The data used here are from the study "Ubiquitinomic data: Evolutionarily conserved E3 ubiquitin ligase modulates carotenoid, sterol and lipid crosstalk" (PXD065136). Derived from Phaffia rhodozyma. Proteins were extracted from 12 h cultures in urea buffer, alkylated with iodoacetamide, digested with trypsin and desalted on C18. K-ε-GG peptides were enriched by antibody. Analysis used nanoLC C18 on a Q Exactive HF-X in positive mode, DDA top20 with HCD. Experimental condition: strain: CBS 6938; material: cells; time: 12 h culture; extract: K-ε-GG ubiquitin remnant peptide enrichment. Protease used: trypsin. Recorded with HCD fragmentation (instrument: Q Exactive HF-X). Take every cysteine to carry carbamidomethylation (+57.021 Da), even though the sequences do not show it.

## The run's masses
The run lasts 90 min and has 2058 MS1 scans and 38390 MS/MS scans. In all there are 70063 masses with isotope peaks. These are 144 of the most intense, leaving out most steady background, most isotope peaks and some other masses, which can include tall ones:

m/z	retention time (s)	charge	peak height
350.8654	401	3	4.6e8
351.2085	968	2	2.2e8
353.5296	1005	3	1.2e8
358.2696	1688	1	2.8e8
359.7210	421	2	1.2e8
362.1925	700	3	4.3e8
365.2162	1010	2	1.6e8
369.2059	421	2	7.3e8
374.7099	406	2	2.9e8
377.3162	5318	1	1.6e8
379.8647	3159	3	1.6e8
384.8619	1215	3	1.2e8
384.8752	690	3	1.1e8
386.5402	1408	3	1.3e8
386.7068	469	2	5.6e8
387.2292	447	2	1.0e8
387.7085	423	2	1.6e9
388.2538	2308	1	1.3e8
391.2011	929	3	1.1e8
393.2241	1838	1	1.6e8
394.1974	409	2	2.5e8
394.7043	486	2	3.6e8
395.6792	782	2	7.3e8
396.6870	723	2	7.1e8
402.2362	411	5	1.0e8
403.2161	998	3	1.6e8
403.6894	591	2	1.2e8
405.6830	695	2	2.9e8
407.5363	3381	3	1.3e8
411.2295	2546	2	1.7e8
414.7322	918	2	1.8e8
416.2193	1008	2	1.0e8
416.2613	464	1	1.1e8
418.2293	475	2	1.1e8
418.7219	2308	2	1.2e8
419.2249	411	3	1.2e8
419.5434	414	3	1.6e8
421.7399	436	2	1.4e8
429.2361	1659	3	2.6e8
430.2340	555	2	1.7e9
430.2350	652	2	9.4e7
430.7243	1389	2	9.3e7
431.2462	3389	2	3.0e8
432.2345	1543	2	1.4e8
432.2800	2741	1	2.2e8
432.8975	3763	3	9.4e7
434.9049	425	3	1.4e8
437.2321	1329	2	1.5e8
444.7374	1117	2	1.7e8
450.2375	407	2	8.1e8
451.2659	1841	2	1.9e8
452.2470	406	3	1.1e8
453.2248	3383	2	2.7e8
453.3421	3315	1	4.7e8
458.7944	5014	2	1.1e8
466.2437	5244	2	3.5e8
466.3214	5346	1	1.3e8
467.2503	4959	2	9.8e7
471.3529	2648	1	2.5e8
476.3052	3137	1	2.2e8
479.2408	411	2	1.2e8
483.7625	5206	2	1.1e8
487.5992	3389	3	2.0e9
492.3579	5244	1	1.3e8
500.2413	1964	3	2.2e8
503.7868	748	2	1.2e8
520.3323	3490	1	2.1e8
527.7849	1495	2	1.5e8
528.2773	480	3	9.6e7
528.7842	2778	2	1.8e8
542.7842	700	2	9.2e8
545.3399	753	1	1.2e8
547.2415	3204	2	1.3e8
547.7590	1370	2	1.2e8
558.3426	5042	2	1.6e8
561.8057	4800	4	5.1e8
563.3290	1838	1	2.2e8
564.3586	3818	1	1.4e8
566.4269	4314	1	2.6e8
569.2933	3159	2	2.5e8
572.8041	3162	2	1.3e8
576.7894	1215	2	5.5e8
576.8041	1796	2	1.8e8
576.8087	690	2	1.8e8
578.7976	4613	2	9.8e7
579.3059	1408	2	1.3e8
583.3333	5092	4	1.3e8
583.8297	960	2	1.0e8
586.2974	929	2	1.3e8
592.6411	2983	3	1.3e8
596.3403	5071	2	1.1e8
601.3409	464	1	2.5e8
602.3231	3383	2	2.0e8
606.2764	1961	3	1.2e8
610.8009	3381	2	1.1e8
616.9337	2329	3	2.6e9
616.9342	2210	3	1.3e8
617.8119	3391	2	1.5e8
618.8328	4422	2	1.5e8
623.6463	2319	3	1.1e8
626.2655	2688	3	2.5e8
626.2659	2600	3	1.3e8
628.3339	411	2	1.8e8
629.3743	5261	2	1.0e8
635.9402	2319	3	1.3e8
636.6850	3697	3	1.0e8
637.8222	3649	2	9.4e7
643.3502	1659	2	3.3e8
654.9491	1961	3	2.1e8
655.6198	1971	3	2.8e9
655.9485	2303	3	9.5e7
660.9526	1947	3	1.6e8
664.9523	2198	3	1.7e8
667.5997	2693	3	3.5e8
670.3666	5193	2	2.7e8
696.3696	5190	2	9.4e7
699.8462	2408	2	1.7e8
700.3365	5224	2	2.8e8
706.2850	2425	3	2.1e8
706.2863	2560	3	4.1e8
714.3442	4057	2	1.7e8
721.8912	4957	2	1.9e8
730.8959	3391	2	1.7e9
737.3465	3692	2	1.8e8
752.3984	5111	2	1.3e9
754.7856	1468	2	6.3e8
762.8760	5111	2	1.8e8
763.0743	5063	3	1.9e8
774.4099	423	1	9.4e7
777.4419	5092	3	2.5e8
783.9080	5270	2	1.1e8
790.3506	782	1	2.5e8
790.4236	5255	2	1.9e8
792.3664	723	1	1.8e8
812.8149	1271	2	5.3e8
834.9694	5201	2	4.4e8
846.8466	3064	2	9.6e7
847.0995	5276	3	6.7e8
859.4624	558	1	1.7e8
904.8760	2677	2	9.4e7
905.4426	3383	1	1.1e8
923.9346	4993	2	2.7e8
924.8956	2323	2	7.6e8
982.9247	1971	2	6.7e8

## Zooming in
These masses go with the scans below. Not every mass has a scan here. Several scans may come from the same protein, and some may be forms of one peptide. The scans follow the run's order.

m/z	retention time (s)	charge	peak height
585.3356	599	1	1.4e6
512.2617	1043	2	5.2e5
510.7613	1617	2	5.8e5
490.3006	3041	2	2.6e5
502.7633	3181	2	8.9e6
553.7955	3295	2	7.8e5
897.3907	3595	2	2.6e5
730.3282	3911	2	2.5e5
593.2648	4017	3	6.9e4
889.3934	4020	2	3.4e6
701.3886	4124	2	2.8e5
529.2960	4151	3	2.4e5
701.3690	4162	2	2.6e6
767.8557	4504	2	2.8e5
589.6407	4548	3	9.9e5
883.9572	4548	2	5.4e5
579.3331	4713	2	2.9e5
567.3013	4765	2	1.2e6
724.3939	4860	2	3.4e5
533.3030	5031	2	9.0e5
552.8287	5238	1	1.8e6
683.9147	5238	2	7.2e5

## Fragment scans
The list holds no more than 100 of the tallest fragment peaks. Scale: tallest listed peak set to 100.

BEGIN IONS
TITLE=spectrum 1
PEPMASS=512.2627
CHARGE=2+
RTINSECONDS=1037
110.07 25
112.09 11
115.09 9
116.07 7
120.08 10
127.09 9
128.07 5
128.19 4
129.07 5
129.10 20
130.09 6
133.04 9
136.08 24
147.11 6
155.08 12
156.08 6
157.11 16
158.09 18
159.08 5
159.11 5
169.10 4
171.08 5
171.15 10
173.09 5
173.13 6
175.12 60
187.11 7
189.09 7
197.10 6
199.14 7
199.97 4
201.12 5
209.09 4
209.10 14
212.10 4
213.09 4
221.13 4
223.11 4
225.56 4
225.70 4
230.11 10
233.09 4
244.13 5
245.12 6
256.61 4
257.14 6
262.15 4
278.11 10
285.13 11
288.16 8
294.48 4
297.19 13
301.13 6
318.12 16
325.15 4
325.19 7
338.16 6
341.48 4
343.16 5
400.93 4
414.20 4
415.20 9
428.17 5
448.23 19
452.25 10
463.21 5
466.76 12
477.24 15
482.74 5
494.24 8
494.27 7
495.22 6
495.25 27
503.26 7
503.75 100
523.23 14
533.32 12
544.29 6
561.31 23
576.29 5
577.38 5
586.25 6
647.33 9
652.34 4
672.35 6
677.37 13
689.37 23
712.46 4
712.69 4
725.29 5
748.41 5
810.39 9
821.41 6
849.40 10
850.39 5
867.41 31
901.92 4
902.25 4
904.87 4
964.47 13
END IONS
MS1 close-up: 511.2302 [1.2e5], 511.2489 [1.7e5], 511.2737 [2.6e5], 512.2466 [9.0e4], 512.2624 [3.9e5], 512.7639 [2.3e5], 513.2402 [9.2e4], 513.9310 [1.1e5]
Fragment assignments: 112.09 = immonium R-NH3, 133.04 = immonium C(cam), 136.08 = immonium Y, 157.11 = y1-H2O+, 158.09 = y1-NH3+, 175.12 = y1+, 197.10 = b2-NH3+, 318.12 = y2-NH3+, 448.23 = b4+, 463.21 = y3+, 503.26 = parent-H2O++, 503.75 = parent-NH3++, 533.32 = a5+, 544.29 = b5-NH3+, 561.31 = b5+, 576.29 = y4+, 647.33 = y5+, 672.35 = b6-NH3+, 689.37 = b6+, 810.39 = y6+, 821.41 = a7+, 849.40 = b7+, 850.39 = y7-NH3+, 867.41 = y7+
Peptide call: RGYAIQCR
How sure: 99%
Next best: none in contention

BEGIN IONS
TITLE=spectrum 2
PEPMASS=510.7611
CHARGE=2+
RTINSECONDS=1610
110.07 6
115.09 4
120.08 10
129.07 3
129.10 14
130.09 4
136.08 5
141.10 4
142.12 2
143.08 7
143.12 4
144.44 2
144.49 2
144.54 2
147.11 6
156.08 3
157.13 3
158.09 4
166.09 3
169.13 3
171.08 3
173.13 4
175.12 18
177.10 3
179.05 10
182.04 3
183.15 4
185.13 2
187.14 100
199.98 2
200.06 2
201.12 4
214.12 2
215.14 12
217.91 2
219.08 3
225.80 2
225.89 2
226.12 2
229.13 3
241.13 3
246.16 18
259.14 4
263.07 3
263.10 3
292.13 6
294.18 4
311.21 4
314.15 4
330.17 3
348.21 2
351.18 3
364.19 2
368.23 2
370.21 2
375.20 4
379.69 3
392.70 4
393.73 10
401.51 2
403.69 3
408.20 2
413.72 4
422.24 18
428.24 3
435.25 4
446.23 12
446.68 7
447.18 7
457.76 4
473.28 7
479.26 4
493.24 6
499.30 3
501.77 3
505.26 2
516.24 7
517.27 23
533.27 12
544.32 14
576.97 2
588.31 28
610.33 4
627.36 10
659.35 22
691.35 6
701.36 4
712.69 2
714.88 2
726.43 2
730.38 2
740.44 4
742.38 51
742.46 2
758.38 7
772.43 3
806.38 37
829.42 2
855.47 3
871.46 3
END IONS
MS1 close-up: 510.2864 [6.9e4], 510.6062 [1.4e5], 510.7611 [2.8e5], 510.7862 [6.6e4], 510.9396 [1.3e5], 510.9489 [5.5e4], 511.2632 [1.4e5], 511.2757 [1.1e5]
Fragment assignments: 158.09 = y1-NH3+, 175.12 = y1+, 187.14 = a2+, 215.14 = b2+, 229.13 = y2-NH3+, 246.16 = y2+, 330.17 = b3+, 370.21 = ANIA internal, 403.69 = y7++, 473.28 = y4+, 544.32 = y5+, 627.36 = y6-CH4SO+, 691.35 = y6+, 742.38 = y7-CH4SO+, 806.38 = y7+, 855.47 = y8-CH4SO+
Peptide call: TIDM(ox)ANIAR
How sure: 99%
Next best: none in contention

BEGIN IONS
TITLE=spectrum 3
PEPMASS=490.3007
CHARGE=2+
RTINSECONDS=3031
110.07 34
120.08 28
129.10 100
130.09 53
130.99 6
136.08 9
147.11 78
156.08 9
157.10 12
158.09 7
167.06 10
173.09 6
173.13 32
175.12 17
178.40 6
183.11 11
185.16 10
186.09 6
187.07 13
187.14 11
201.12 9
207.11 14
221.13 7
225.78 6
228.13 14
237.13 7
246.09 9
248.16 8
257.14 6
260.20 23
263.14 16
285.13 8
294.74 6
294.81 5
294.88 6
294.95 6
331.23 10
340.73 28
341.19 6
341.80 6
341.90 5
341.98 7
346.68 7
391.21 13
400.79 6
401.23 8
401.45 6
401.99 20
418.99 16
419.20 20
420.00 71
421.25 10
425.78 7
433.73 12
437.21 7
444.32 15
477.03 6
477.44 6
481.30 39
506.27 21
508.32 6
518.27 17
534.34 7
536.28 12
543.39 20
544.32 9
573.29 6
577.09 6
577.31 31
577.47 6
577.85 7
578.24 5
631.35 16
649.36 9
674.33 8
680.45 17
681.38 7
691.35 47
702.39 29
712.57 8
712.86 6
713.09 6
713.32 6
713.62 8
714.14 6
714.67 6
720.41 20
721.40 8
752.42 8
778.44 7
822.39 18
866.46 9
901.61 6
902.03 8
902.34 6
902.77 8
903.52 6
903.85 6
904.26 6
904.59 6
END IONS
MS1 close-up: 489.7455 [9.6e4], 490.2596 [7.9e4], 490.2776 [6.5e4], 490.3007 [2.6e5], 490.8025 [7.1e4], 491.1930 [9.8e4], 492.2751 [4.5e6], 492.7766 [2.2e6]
Fragment assignments: 110.07 = immonium H, 129.10 = y1-H2O+, 130.09 = y1-NH3+, 147.11 = y1+, 187.07 = b2+, 260.20 = y2+, 331.23 = y3+, 340.73 = y6++, 419.20 = b4-H2O+, 421.25 = HVLA internal, 425.78 = y8++, 437.21 = b4+, 444.32 = y4+, 481.30 = parent-H2O++, 518.27 = b5-H2O+, 536.28 = b5+, 543.39 = y5+, 631.35 = b6-H2O+, 649.36 = b6+, 680.45 = y6+, 702.39 = b7-H2O+
Peptide call: EGIHVLAIK
How sure: 99%
Next best: none in contention

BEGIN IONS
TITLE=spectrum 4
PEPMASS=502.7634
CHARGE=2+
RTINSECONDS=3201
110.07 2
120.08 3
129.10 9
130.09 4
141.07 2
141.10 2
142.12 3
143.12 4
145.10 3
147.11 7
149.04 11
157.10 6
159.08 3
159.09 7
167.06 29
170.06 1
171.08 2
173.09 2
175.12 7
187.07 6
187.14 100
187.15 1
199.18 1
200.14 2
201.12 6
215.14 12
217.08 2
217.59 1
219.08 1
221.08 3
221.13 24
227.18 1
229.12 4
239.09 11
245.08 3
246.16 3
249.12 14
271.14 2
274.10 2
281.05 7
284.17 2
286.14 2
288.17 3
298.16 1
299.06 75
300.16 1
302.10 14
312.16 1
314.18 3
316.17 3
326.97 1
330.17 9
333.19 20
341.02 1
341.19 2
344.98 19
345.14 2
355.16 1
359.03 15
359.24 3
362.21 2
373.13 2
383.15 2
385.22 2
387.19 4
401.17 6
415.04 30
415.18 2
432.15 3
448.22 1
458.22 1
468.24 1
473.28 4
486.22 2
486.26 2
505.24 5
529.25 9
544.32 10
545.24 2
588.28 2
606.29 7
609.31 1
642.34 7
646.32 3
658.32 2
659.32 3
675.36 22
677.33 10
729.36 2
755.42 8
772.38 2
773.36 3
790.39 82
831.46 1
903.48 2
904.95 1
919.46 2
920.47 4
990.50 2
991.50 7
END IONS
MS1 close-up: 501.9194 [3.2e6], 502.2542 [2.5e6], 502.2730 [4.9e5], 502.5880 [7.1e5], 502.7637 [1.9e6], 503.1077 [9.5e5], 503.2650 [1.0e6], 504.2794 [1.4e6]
Relative to scan 2, the neutral mass is about 16.00 Da lighter. Recurring here: that scan's b2+, b3+, y1+, y2+, y4+ and y5+. Moved by the same mass: scan 2's y6+ to 675.36, y7+ to 790.39.
Fragment assignments: 175.12 = y1+, 187.14 = a2+, 215.14 = b2+, 246.16 = y2+, 312.16 = b3-H2O+, 330.17 = b3+, 359.24 = y3+, 387.19 = y7-NH3++, 432.15 = DMAN internal, 473.28 = y4+, 544.32 = y5+, 675.36 = y6+, 772.38 = y7-H2O+, 773.36 = y7-NH3+, 790.39 = y7+, 903.48 = y8+
Peptide call: TIDMANIAR
How sure: 99%
Next best: none in contention

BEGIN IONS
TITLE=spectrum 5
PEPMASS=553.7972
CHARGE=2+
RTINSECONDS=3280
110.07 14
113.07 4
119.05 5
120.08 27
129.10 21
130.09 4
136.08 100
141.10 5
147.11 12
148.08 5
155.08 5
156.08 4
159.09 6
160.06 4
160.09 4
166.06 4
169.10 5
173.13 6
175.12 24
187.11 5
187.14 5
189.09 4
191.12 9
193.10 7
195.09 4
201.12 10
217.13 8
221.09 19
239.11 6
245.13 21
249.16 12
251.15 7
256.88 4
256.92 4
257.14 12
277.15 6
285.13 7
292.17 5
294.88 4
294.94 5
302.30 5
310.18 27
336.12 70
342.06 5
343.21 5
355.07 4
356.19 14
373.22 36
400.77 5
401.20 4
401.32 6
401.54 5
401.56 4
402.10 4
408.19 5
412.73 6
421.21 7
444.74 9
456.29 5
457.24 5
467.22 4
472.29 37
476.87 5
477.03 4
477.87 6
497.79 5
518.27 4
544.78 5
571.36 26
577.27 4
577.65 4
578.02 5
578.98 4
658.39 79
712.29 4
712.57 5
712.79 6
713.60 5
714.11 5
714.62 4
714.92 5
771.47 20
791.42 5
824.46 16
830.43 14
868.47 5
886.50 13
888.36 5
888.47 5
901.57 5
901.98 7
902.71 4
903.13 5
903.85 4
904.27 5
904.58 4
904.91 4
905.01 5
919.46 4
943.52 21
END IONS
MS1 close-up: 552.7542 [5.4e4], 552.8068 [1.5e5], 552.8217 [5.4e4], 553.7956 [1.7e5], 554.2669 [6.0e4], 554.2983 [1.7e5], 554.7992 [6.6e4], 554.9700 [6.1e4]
Fragment assignments: 136.08 = immonium Y, 169.10 = SV-H2O internal, 173.13 = LS-CO internal, 175.12 = y1+, 187.11 = SV internal, 193.10 = a2+, 201.12 = LS internal, 221.09 = b2+, 336.12 = b3+, 356.19 = y3-NH3+, 373.22 = y3+, 472.29 = y4+, 571.36 = y5+, 658.39 = y6+, 771.47 = y7+, 886.50 = y8+, 943.52 = y9+
Peptide call: YGDLSVVPTR
How sure: 99%
Next best: none in contention

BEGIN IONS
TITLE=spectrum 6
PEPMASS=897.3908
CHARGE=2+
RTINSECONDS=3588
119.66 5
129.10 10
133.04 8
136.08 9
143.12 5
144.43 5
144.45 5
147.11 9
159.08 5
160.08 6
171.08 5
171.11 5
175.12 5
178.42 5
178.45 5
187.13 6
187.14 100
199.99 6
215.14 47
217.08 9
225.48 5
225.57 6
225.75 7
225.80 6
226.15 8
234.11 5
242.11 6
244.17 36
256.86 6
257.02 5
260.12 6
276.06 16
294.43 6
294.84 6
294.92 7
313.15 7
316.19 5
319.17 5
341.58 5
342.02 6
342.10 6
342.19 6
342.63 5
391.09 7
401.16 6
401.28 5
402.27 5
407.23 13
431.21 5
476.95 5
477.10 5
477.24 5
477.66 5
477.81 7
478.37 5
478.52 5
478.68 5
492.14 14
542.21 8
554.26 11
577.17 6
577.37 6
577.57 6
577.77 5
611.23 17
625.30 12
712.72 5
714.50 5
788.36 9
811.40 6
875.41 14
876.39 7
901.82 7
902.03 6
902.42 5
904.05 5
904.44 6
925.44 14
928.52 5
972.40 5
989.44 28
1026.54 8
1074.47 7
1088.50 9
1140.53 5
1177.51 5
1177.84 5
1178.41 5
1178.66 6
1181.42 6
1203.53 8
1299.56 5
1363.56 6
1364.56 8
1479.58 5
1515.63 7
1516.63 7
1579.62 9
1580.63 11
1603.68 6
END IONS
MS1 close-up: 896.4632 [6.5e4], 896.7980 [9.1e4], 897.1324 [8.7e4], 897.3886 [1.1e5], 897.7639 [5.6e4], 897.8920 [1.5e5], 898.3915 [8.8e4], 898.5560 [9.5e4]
Fragment assignments: 129.10 = y1-H2O+, 133.04 = immonium C(cam), 136.08 = immonium Y, 147.11 = y1+, 187.14 = a2+, 215.14 = b2+, 226.15 = y2-H2O+, 244.17 = y2+, 316.19 = b3+, 391.09 = DCD internal, 407.23 = y3+, 431.21 = b4+, 492.14 = TDCD internal, 554.26 = y4+, 625.30 = y5+, 788.36 = y6+, 811.40 = y7-CH4SO+, 875.41 = y7+, 925.44 = y8-CH4SO+, 972.40 = y8-NH3+, 989.44 = y8+, 1088.50 = y9+, 1203.53 = y10+, 1299.56 = y11-CH4SO+, 1363.56 = y11+, 1364.56 = y11+ 13C, 1515.63 = y13-CH4SO+, 1516.63 = y13-CH4SO+ 13C, 1579.62 = y13+, 1580.63 = y13+ 13C
Peptide call: TITDCDVNSYAM(ox)YPK
How sure: 99%
Next best: none in contention

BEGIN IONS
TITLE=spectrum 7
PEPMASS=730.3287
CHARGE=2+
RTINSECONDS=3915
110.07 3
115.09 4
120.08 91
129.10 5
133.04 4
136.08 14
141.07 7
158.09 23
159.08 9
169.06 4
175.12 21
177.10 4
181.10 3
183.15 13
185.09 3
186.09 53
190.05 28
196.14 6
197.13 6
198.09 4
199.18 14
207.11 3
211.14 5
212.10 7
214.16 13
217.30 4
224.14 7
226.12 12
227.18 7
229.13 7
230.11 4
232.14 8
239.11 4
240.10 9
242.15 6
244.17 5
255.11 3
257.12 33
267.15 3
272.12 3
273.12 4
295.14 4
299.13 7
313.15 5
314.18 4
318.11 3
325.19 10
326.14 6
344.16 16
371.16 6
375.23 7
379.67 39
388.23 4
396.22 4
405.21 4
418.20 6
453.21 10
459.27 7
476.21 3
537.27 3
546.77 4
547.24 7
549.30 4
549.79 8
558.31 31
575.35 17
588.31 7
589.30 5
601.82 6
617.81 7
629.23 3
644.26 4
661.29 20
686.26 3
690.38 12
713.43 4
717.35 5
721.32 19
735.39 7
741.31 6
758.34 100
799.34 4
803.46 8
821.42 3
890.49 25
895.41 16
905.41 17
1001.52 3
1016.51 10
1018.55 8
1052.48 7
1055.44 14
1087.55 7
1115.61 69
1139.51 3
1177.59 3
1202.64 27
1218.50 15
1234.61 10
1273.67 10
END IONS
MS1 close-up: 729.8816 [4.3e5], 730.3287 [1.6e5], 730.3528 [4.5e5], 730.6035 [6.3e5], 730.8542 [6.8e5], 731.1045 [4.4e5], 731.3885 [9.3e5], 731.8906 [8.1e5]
Fragment assignments: 120.08 = immonium F, 133.04 = immonium C(cam), 136.08 = immonium Y, 158.09 = y1-NH3+, 175.12 = y1+, 214.16 = a2+, 224.14 = b2-H2O+, 242.15 = b2+, 388.23 = y3+, 405.21 = b3+, 459.27 = y4+, 588.31 = y5+, 721.32 = parent-H2O++, 895.41 = y7+, 1055.44 = y8+, 1218.50 = y9+
Peptide call: QLYCCFEANVR
How sure: 99%
Next best: none in contention
Another precursor seems to contribute: NAASPQSLDSLSIR, charge 2, m/z 729.88; its peaks: 186.09 = b2+, 257.12 = b3+, 344.16 = b4+, 375.23 = y3+, 575.35 = y5+, 690.38 = y6+, 803.46 = y7+, 890.49 = y8+, 1018.55 = y9+, 1115.61 = y10+, 1202.64 = y11+, 1273.67 = y12+

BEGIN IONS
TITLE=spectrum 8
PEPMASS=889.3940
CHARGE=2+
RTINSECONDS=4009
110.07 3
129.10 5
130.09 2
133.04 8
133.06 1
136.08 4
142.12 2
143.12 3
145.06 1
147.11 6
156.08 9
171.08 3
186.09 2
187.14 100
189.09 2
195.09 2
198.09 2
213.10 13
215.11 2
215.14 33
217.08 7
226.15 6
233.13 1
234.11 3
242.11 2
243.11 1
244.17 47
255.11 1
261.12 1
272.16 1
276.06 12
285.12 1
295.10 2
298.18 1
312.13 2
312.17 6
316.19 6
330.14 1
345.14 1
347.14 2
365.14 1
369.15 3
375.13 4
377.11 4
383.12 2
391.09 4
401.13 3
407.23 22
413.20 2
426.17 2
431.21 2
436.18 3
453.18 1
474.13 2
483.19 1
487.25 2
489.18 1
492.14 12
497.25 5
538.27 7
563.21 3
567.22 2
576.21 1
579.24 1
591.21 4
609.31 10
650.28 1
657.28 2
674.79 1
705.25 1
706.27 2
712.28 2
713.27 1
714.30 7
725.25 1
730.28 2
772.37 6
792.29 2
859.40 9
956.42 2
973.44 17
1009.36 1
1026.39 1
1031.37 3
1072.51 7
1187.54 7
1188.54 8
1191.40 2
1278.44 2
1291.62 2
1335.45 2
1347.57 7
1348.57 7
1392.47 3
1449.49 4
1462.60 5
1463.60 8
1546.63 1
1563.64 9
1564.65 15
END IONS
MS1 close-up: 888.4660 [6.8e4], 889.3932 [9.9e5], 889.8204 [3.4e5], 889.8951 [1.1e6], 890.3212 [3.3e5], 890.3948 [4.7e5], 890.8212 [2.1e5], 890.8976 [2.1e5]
Compared with scan 6, the neutral mass is about 15.99 Da lighter. Shared peaks include scan 6's b2+, b3+, b4+, y1+, y2+ and y3+. Shifted by that mass: scan 6's y4+ to 538.27, y5+ to 609.31, y6+ to 772.37, y7+ to 859.40, y8+ to 973.44.
Fragment assignments: 129.10 = y1-H2O+, 130.09 = y1-NH3+, 133.04 = immonium C(cam), 136.08 = immonium Y, 147.11 = y1+, 187.14 = a2+, 189.09 = TD-CO internal, 215.14 = b2+, 217.08 = TD internal, 226.15 = y2-H2O+, 233.13 = YP-CO internal, 244.17 = y2+, 261.12 = YP internal, 276.06 = DC internal, 298.18 = b3-H2O+, 316.19 = b3+, 347.14 = NSY-H2O internal, 365.14 = NSY internal, 375.13 = CDV internal, 377.11 = TDC internal, 391.09 = DCD internal, 407.23 = y3+, 413.20 = b4-H2O+, 431.21 = b4+, 436.18 = NSYA internal, 453.18 = SYAM internal, 489.18 = CDVN internal, 492.14 = TDCD internal, 538.27 = y4+, 609.31 = y5+, 706.27 = b6+, 772.37 = y6+, 859.40 = y7+, 956.42 = y8-NH3+, 973.44 = y8+, 1072.51 = y9+, 1187.54 = y10+, 1188.54 = y10+ 13C, 1347.57 = y11+, 1348.57 = y11+ 13C, 1462.60 = y12+, 1463.60 = y12+ 13C, 1546.63 = y13-NH3+, 1563.64 = y13+, 1564.65 = y13+ 13C
Peptide call: TITDCDVNSYAMYPK
How sure: 99%
Next best: none in contention

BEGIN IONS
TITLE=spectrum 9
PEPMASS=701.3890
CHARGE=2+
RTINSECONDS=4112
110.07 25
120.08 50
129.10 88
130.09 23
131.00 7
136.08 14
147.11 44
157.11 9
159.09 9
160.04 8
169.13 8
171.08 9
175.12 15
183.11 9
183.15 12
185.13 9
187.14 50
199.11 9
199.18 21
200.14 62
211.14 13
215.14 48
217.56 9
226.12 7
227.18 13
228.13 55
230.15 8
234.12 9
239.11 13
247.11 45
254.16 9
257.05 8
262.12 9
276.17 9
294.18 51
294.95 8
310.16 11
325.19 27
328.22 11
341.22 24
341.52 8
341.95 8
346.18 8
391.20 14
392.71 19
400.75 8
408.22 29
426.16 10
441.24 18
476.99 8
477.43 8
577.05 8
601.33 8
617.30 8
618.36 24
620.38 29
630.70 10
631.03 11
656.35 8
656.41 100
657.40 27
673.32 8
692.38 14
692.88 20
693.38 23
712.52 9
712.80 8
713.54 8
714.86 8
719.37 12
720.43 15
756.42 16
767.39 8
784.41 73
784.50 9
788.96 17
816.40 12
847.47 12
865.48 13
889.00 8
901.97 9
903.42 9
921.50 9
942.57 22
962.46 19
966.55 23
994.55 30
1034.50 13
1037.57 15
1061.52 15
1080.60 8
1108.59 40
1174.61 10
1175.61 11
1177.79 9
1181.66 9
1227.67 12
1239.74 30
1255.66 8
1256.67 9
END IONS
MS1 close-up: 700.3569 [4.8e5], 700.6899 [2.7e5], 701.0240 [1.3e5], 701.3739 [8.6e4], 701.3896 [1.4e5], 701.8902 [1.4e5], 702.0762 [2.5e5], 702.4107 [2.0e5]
Fragment assignments: 120.08 = immonium F, 129.10 = y1-H2O+, 130.09 = y1-NH3+, 147.11 = y1+, 254.16 = b2+, 276.17 = y2-H2O+, 294.18 = y2+, 325.19 = PLN internal, 346.18 = LTM internal, 391.20 = y3-NH3+, 392.71 = b7++, 408.22 = y3+, 441.24 = b8++, 601.33 = y5-NH3+, 618.36 = y5+, 656.35 = b6+, 692.38 = parent-H2O++, 692.88 = parent-NH3++, 693.38 = parent-NH3++ 13C, 756.42 = a7+, 767.39 = b7-NH3+, 784.41 = b7+, 966.55 = a9+, 994.55 = b9+, 1080.60 = a10+, 1108.59 = b10+, 1227.67 = y11-H2O+, 1255.66 = b11+, 1256.67 = b11+ 13C
Peptide call: RPGLTMQPLNFK
How sure: 99%
Next best: none in contention
Another precursor seems to contribute: TLLAEHSLPTVGTKPVITAR, charge 3, m/z 702.08; its peaks: 175.12 = y1+, 215.14 = b2+, 328.22 = b3+, 656.41 = y6+, 865.48 = b8+, 942.57 = y9+, 1239.74 = y12+

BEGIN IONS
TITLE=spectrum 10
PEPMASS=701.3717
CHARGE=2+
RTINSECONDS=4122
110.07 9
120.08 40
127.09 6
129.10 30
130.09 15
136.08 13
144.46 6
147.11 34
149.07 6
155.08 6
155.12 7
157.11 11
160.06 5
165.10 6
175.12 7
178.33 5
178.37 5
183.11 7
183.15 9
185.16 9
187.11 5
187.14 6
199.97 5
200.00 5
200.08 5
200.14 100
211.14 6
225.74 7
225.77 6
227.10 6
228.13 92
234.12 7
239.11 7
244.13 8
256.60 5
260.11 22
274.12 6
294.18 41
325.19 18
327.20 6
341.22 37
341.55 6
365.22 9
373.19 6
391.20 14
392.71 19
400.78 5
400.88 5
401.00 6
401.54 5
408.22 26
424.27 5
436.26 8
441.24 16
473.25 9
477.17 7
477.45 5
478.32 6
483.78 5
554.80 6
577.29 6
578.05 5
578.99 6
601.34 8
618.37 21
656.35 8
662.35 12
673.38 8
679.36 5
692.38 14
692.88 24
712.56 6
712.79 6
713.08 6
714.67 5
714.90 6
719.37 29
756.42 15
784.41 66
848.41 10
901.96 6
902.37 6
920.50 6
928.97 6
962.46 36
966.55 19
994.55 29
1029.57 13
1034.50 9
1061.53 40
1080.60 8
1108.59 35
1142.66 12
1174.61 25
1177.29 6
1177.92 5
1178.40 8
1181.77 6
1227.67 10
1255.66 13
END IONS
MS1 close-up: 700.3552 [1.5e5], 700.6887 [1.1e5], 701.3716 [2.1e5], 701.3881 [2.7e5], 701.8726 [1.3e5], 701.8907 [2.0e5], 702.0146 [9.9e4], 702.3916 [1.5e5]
Fragment assignments: 120.08 = immonium F, 129.10 = y1-H2O+, 130.09 = y1-NH3+, 147.11 = y1+, 200.14 = a2+, 228.13 = b2+, 327.20 = IVN internal, 341.22 = b3+, 365.22 = y3+, 436.26 = y4+, 662.35 = y6+, 719.37 = y7+, 848.41 = y8+, 962.46 = y9+, 1061.53 = y10+, 1174.61 = y11+
Peptide call: NIIVNEGPEAFAK
How sure: 99%
Next best: none in contention
Another precursor seems to contribute: RPGLTMQPLNFK, charge 2, m/z 701.39; its peaks: 294.18 = y2+, 408.22 = y3+, 424.27 = b4+, 618.37 = y5+, 656.35 = b6+, 784.41 = b7+, 994.55 = b9+, 1108.59 = b10+, 1255.66 = b11+

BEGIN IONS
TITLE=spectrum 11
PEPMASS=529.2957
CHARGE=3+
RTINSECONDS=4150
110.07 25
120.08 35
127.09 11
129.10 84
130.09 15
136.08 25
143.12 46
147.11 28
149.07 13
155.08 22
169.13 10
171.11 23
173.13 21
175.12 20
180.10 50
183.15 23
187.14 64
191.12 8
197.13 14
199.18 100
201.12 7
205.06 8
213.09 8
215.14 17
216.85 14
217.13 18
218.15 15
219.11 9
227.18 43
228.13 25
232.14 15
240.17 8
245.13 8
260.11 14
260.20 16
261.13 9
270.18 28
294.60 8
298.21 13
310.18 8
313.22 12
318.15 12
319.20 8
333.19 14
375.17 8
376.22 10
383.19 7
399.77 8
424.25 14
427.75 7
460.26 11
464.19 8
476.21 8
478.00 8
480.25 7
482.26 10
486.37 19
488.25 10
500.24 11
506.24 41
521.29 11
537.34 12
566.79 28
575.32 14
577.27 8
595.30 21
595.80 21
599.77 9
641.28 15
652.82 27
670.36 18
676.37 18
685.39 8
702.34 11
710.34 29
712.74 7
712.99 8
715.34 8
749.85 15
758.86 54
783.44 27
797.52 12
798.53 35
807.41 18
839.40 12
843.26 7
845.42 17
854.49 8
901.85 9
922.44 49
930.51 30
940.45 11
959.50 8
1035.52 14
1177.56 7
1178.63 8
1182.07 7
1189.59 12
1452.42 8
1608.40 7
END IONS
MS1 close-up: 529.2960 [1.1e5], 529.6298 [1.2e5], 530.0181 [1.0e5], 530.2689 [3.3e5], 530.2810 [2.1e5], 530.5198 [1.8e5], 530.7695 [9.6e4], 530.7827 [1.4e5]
Fragment assignments: 175.12 = y1+, 199.18 = a2+, 227.18 = b2+, 228.13 = AVG internal, 298.21 = b3+, 333.19 = y3+, 383.19 = GPID internal, 566.79 = y9++, 575.32 = y4+, 595.30 = y10++, 595.80 = y10++ 13C, 676.37 = y5+, 807.41 = y6+, 922.44 = y7+, 1035.52 = y8+, 1189.59 = y10+
Peptide call: LLAVGPIDMTK(gg)GTR
How sure: 99%
Next best: none in contention
Another precursor seems to contribute: LM(ox)GLGLPDGGHLTHGYYTAK, charge 4, m/z 530.02; its peaks: 147.11 = y1+, 218.15 = y2+, 261.13 = b2+, 318.15 = b3+, 319.20 = y3+, 482.26 = y4+, 488.25 = b5+, 702.34 = y6+, 839.40 = y7+, 940.45 = y8+

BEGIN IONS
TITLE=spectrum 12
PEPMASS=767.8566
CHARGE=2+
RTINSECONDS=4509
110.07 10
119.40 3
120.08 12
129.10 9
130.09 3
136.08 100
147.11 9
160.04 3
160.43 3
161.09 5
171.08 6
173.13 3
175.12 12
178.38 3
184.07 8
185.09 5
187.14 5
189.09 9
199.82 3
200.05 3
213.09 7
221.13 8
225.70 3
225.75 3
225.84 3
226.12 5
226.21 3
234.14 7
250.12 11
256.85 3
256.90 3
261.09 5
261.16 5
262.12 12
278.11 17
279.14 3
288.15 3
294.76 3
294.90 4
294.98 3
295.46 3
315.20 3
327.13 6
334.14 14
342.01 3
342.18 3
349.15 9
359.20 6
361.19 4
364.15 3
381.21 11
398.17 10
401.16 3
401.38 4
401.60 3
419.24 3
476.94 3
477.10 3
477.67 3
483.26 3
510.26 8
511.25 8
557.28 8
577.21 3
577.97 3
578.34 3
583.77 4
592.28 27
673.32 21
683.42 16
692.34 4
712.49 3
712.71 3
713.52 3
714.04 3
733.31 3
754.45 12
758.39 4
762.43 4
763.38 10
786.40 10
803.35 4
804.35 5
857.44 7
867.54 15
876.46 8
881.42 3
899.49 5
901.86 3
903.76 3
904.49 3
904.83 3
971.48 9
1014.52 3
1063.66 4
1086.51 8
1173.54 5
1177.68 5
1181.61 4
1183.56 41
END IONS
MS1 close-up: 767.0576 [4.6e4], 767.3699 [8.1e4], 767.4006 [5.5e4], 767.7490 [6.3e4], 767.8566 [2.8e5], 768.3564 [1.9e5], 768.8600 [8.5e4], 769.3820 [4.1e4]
Fragment assignments: 120.08 = immonium F, 129.10 = y1-H2O+, 130.09 = y1-NH3+, 136.08 = immonium Y, 147.11 = y1+, 161.09 = a2+, 171.08 = b2-H2O+, 185.09 = PD-CO internal, 189.09 = b2+, 213.09 = PD internal, 234.14 = y2+, 327.13 = PDN internal, 334.14 = b3-H2O+, 364.15 = EFS internal, 381.21 = y3+, 398.17 = PDNA internal, 510.26 = y4+, 511.25 = PDNAI internal, 583.77 = y10-NH3++, 592.28 = y10++, 673.32 = y5+, 786.40 = y6+, 857.44 = y7+, 971.48 = y8+, 1086.51 = y9+, 1183.56 = y10+
Peptide call: TSYPDNAIYEFSK
How sure: 99%
Next best: none in contention

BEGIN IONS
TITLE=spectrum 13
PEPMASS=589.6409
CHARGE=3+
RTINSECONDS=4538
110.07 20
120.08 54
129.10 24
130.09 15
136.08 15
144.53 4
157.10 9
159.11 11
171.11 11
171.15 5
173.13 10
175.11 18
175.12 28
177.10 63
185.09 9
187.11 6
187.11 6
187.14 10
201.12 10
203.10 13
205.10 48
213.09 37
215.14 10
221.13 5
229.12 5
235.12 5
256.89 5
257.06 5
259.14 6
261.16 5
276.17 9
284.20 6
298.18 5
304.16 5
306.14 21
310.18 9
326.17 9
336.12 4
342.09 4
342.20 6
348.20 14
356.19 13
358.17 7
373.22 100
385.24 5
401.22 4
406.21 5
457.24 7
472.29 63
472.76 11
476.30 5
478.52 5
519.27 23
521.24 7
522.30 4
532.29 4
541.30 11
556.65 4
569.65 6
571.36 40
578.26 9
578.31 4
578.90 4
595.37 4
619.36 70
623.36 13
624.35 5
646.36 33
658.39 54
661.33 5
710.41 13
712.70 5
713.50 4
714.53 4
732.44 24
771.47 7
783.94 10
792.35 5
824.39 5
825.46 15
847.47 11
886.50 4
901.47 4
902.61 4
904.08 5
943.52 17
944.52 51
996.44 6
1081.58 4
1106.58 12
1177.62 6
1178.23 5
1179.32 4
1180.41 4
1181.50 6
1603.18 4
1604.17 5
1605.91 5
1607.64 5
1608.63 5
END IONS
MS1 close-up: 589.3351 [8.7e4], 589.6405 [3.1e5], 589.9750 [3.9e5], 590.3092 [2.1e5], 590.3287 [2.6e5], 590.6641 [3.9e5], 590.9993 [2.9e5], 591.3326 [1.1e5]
Compared with scan 5, this peptide measures about 660.32 Da heavier. Recurring here: that scan's y1+, y3+, y4+, y5+, y6+, y7+, y8+ and y9+. Moved by the same mass: that scan's b3+ to 996.44 (b8+ here).
Fragment assignments: 120.08 = immonium F, 136.08 = immonium Y, 159.11 = SV-CO internal, 173.13 = LS-CO internal, 175.12 = y1+, 177.10 = a2+, 187.11 = SV internal, 187.11 = y3++, 201.12 = LS internal, 205.10 = b2+, 229.12 = DL internal, 276.17 = y2+, 298.18 = VPT internal, 304.16 = b3+, 336.12 = YGD internal, 356.19 = y3-NH3+, 358.17 = DK(gg) internal, 373.22 = y3+, 406.21 = K(gg)Y internal, 457.24 = VDK(gg) internal, 472.29 = y4+, 521.24 = DK(gg)Y internal, 571.36 = y5+, 578.26 = DK(gg)YG internal, 658.39 = y6+, 661.33 = b5+, 771.47 = y7+, 824.39 = b6+, 886.50 = y8+, 943.52 = y9+, 996.44 = b8+, 1106.58 = y10+
Peptide call: GFVDK(gg)YGDLSVVPTR
How sure: 99%
Next best: none in contention
Another precursor seems to contribute: TTFKPLHPDIPVTFR, charge 3, m/z 590.33; its peaks: 203.10 = b2+, 522.30 = y4+, 619.36 = y5+, 732.44 = y6+, 825.46 = b7+, 847.47 = y7+, 944.52 = y8+, 1081.58 = y9+

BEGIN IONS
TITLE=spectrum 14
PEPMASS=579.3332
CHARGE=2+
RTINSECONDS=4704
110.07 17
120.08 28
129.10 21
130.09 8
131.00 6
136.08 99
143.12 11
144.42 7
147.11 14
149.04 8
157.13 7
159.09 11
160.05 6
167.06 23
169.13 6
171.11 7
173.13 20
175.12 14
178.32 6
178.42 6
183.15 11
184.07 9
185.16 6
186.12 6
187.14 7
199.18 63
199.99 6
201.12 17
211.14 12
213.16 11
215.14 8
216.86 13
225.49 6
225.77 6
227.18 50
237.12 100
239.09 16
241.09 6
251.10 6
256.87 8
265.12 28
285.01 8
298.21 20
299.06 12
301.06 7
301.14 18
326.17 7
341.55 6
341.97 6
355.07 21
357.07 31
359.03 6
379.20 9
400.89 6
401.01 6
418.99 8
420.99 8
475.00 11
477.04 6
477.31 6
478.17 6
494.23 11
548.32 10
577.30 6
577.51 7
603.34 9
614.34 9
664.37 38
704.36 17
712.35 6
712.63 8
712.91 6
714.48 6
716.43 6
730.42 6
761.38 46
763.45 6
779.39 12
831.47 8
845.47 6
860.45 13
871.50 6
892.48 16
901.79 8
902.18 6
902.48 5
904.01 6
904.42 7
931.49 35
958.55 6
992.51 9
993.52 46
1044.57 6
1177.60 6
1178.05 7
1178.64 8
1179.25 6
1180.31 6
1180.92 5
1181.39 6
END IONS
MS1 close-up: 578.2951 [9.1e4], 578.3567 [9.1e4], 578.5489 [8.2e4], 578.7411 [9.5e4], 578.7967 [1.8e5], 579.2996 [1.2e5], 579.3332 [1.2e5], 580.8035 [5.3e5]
Compared with scan 11, the neutral mass is about 428.21 Da lighter. Recurring here: scan 11's b2+ and b3+. Moved by the same mass: that scan's y4+ to 147.11 (y1+ here), y6+ to 379.20 (y3+ here), y7+ to 494.23 (y4+ here), y10+ to 761.38 (y7+ here).
Fragment assignments: 129.10 = y1-H2O+, 130.09 = y1-NH3+, 147.11 = y1+, 199.18 = a2+, 227.18 = b2+, 298.21 = b3+, 326.17 = PID internal, 379.20 = y3+, 494.23 = y4+, 704.36 = y6+, 761.38 = y7+, 860.45 = y8+, 931.49 = y9+, 1044.57 = y10+
Peptide call: LLAVGPIDMTK
How sure: 99%
Next best: none in contention

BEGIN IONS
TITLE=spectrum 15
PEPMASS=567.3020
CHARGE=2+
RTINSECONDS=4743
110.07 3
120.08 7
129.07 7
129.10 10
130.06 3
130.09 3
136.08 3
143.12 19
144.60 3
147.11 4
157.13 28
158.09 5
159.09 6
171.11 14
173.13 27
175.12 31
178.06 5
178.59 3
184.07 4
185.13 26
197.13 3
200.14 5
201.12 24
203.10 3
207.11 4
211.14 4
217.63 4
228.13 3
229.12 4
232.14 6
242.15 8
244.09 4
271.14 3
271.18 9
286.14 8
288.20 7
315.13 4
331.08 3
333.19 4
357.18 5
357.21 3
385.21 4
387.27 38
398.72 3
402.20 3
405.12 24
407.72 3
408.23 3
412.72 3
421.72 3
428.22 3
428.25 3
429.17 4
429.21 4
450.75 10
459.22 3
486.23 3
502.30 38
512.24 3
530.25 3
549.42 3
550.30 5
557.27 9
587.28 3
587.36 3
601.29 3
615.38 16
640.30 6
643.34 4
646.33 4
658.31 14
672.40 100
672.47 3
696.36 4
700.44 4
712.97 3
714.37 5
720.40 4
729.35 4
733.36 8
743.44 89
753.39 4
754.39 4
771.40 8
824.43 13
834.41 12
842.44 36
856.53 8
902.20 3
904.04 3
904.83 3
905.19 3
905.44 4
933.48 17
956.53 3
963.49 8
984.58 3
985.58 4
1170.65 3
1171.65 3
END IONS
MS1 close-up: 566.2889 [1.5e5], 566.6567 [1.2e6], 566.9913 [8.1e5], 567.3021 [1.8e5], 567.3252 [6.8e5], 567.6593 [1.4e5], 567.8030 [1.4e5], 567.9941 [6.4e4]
Fragment assignments: 120.08 = immonium F, 143.12 = a2+, 158.09 = y1-NH3+, 171.11 = b2+, 175.12 = y1+, 550.30 = y4+, 720.40 = y6+, 963.49 = y8+
Peptide call: AVENGLDIFR
How sure: 85%
Next best: none in contention

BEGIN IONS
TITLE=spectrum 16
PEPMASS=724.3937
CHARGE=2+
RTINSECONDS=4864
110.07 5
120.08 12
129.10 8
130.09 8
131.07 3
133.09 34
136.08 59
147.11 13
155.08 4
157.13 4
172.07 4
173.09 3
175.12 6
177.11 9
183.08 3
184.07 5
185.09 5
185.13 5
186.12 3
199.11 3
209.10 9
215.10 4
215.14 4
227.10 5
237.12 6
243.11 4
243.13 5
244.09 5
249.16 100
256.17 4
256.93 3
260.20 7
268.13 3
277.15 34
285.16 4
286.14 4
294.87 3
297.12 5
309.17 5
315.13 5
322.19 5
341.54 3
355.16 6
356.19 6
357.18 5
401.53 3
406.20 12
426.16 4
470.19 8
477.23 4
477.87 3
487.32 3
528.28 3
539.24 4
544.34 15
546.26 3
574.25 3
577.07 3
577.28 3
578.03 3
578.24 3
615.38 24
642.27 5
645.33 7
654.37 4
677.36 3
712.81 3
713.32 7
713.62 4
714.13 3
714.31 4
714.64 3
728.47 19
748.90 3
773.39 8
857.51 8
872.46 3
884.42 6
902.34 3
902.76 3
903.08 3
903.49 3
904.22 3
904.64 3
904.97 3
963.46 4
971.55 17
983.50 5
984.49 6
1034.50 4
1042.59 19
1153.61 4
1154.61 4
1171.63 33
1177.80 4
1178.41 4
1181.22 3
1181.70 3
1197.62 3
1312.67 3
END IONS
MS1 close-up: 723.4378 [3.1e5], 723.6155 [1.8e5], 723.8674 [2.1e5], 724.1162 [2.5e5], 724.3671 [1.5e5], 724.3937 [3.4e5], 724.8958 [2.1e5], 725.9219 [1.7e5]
Fragment assignments: 129.10 = y1-H2O+, 130.09 = y1-NH3+, 136.08 = immonium Y, 147.11 = y1+, 157.13 = LA-CO internal, 172.07 = GN internal, 185.13 = LA internal, 215.14 = IE-CO internal, 243.11 = AGN internal, 243.13 = IE internal, 244.09 = NE internal, 249.16 = a2+, 260.20 = y2+, 277.15 = b2+, 285.16 = GNI internal, 297.12 = EAN-H2O internal, 315.13 = EAN internal, 356.19 = LAGN internal, 357.18 = NEL internal, 406.20 = b3+, 477.23 = b4+, 487.32 = y4+, 544.34 = y5+, 574.25 = b5-NH3+, 615.38 = y6+, 728.47 = y7+, 857.51 = y8+, 971.55 = y9+, 1042.59 = y10+, 1153.61 = y11-H2O+, 1154.61 = y11-NH3+, 1171.63 = y11+
Peptide call: YIEANELAGNIIK
How sure: 99%
Next best: none in contention

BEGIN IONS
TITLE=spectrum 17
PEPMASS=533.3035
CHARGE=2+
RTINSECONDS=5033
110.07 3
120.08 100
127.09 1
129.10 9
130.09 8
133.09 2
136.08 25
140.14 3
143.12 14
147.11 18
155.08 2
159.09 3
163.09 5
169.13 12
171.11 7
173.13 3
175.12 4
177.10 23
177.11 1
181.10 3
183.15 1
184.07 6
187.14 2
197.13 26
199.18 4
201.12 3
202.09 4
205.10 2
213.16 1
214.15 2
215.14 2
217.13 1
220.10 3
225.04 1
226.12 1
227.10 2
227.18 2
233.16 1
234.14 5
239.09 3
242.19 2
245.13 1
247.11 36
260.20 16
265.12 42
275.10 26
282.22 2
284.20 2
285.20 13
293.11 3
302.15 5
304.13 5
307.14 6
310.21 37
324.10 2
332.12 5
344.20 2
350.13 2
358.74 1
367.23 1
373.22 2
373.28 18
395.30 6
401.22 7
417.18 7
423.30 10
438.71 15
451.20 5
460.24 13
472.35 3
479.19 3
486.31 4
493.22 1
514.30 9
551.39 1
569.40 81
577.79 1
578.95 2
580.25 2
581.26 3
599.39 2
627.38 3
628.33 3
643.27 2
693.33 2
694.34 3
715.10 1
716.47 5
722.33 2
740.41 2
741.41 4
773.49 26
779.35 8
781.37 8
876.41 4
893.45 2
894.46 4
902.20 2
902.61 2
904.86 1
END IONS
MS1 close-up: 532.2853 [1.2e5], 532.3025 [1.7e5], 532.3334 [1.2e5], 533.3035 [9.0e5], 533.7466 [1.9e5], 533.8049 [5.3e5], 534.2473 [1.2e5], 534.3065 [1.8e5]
Fragment assignments: 120.08 = immonium F, 129.10 = y1-H2O+, 130.09 = y1-NH3+, 136.08 = immonium Y, 147.11 = y1+, 169.13 = PV-CO internal, 177.10 = GF-CO internal, 197.13 = PV internal, 199.18 = II-CO internal, 205.10 = GF internal, 213.16 = VI internal, 217.13 = FP-CO internal, 227.18 = II internal, 242.19 = y2-H2O+, 245.13 = FP internal, 260.20 = y2+, 265.12 = a2+, 275.10 = b2-H2O+, 285.20 = y5++, 293.11 = b2+, 302.15 = GFP internal, 310.21 = PVI internal, 332.12 = b3-H2O+, 344.20 = FPV internal, 350.13 = b3+, 358.74 = y6++, 373.28 = y3+, 401.22 = GFPV internal, 423.30 = PVII internal, 472.35 = y4+, 479.19 = b4-H2O+, 569.40 = y5+, 716.47 = y6+, 773.49 = y7+
Peptide call: EYGFPVIIK
How sure: 99%
Next best: none in contention
Another precursor seems to contribute: GILSLSWCK, charge 2, m/z 532.28; its peaks: 171.11 = b2+, 284.20 = b3+, 307.14 = y2+, 493.22 = y3+, 580.25 = y4+, 693.33 = y5+, 893.45 = y7+

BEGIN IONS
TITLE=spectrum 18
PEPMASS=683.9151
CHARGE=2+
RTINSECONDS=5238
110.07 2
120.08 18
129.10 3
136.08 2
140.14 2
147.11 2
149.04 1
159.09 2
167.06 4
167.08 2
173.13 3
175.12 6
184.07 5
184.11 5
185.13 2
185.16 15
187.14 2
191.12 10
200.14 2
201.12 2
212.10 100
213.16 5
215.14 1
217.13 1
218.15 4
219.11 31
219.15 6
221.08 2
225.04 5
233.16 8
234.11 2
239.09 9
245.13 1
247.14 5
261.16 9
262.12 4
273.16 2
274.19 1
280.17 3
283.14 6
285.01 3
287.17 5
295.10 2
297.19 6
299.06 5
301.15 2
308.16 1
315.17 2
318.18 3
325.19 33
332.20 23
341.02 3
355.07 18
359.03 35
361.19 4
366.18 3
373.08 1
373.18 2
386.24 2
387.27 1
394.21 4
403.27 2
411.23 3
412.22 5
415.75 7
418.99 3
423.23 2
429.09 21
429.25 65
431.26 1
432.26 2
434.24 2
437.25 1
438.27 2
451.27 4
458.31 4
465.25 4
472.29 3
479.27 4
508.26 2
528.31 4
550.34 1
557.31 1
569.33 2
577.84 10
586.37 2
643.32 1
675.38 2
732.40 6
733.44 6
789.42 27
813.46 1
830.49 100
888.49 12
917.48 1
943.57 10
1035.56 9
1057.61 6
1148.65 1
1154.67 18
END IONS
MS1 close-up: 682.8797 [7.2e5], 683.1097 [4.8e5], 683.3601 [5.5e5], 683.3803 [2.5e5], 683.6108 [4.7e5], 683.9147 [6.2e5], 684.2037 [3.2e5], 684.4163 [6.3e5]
Fragment assignments: 120.08 = immonium F, 175.12 = y1+, 185.16 = a2+, 213.16 = b2+, 274.19 = y2+, 325.19 = PNI internal, 373.18 = PFQ internal, 387.27 = y3+, 415.75 = y7++, 458.31 = y4+, 472.29 = y8++, 557.31 = PFQAL internal, 569.33 = y10-NH3++, 577.84 = y10++, 586.37 = y5+, 733.44 = y6+, 813.46 = y7-NH3+, 830.49 = y7+, 943.57 = y8+, 1057.61 = y9+, 1154.67 = y10+
Peptide call: LVPNIPFQALVR
How sure: 99%
Next best: none in contention
Another precursor seems to contribute: FAIFVGGFVPNAK, charge 2, m/z 683.88; its peaks: 147.11 = y1+, 218.15 = y2+, 219.11 = b2+, 332.20 = b3+, 429.25 = y4+, 479.27 = b4+, 528.31 = y5+, 675.38 = y6+, 732.40 = y7+, 789.42 = y8+, 888.49 = y9+, 1035.56 = b10+, 1148.65 = y11+

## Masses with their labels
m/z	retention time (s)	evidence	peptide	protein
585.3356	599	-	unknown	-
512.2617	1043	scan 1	RGYAIQCR	Pyruvate carboxylase (A0A0F7SPN6)
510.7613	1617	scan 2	TIDM(ox)ANIAR	Pyruvate carboxylase (A0A0F7SPN6)
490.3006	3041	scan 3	EGIHVLAIK	Pyruvate carboxylase (A0A0F7SPN6)
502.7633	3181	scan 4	TIDMANIAR	Pyruvate carboxylase (A0A0F7SPN6)
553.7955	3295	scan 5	YGDLSVVPTR	Pyruvate carboxylase (A0A0F7SPN6)
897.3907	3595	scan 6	TITDCDVNSYAM(ox)YPK	Pyruvate carboxylase (A0A0F7SPN6)
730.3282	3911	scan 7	QLYCCFEANVR	Pyruvate carboxylase (A0A0F7SPN6)
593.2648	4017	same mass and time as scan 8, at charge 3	TITDCDVNSYAMYPK	Pyruvate carboxylase (A0A0F7SPN6)
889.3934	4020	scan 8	TITDCDVNSYAMYPK	Pyruvate carboxylase (A0A0F7SPN6)
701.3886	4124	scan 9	RPGLTMQPLNFK	Pyruvate carboxylase (A0A0F7SPN6)
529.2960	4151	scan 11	LLAVGPIDMTK(gg)GTR	Pyruvate carboxylase (A0A0F7SPN6)
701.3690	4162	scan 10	NIIVNEGPEAFAK	Pyruvate carboxylase (A0A0F7SPN6)
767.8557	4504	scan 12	TSYPDNAIYEFSK	Pyruvate carboxylase (A0A0F7SPN6)
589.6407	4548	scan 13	GFVDK(gg)YGDLSVVPTR	Pyruvate carboxylase (A0A0F7SPN6)
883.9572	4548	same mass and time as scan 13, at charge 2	GFVDK(gg)YGDLSVVPTR	Pyruvate carboxylase (A0A0F7SPN6)
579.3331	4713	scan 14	LLAVGPIDMTK	Pyruvate carboxylase (A0A0F7SPN6)
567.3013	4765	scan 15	AVENGLDIFR	Pyruvate carboxylase (A0A0F7SPN6)
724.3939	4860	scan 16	YIEANELAGNIIK	Pyruvate carboxylase (A0A0F7SPN6)
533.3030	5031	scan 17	EYGFPVIIK	Pyruvate carboxylase (A0A0F7SPN6)
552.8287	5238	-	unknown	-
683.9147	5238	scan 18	LVPNIPFQALVR	Pyruvate carboxylase (A0A0F7SPN6)

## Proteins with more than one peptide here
- Scans 1, 2, 3, 4, 5, 6, 7, 8, 9, 10, 11, 12, 13, 14, 15, 16, 17 and 18: 16 peptides of Pyruvate carboxylase (A0A0F7SPN6, Phaffia rhodozyma). These scans cover residues 196-204, 380-387, 564-576, 605-613, 654-665, 673-685, 687-696, 754-762, 864-874, 913-925, 996-1007, 1020-1034, 1041-1055 and 1081-1094 of its 1198 residues.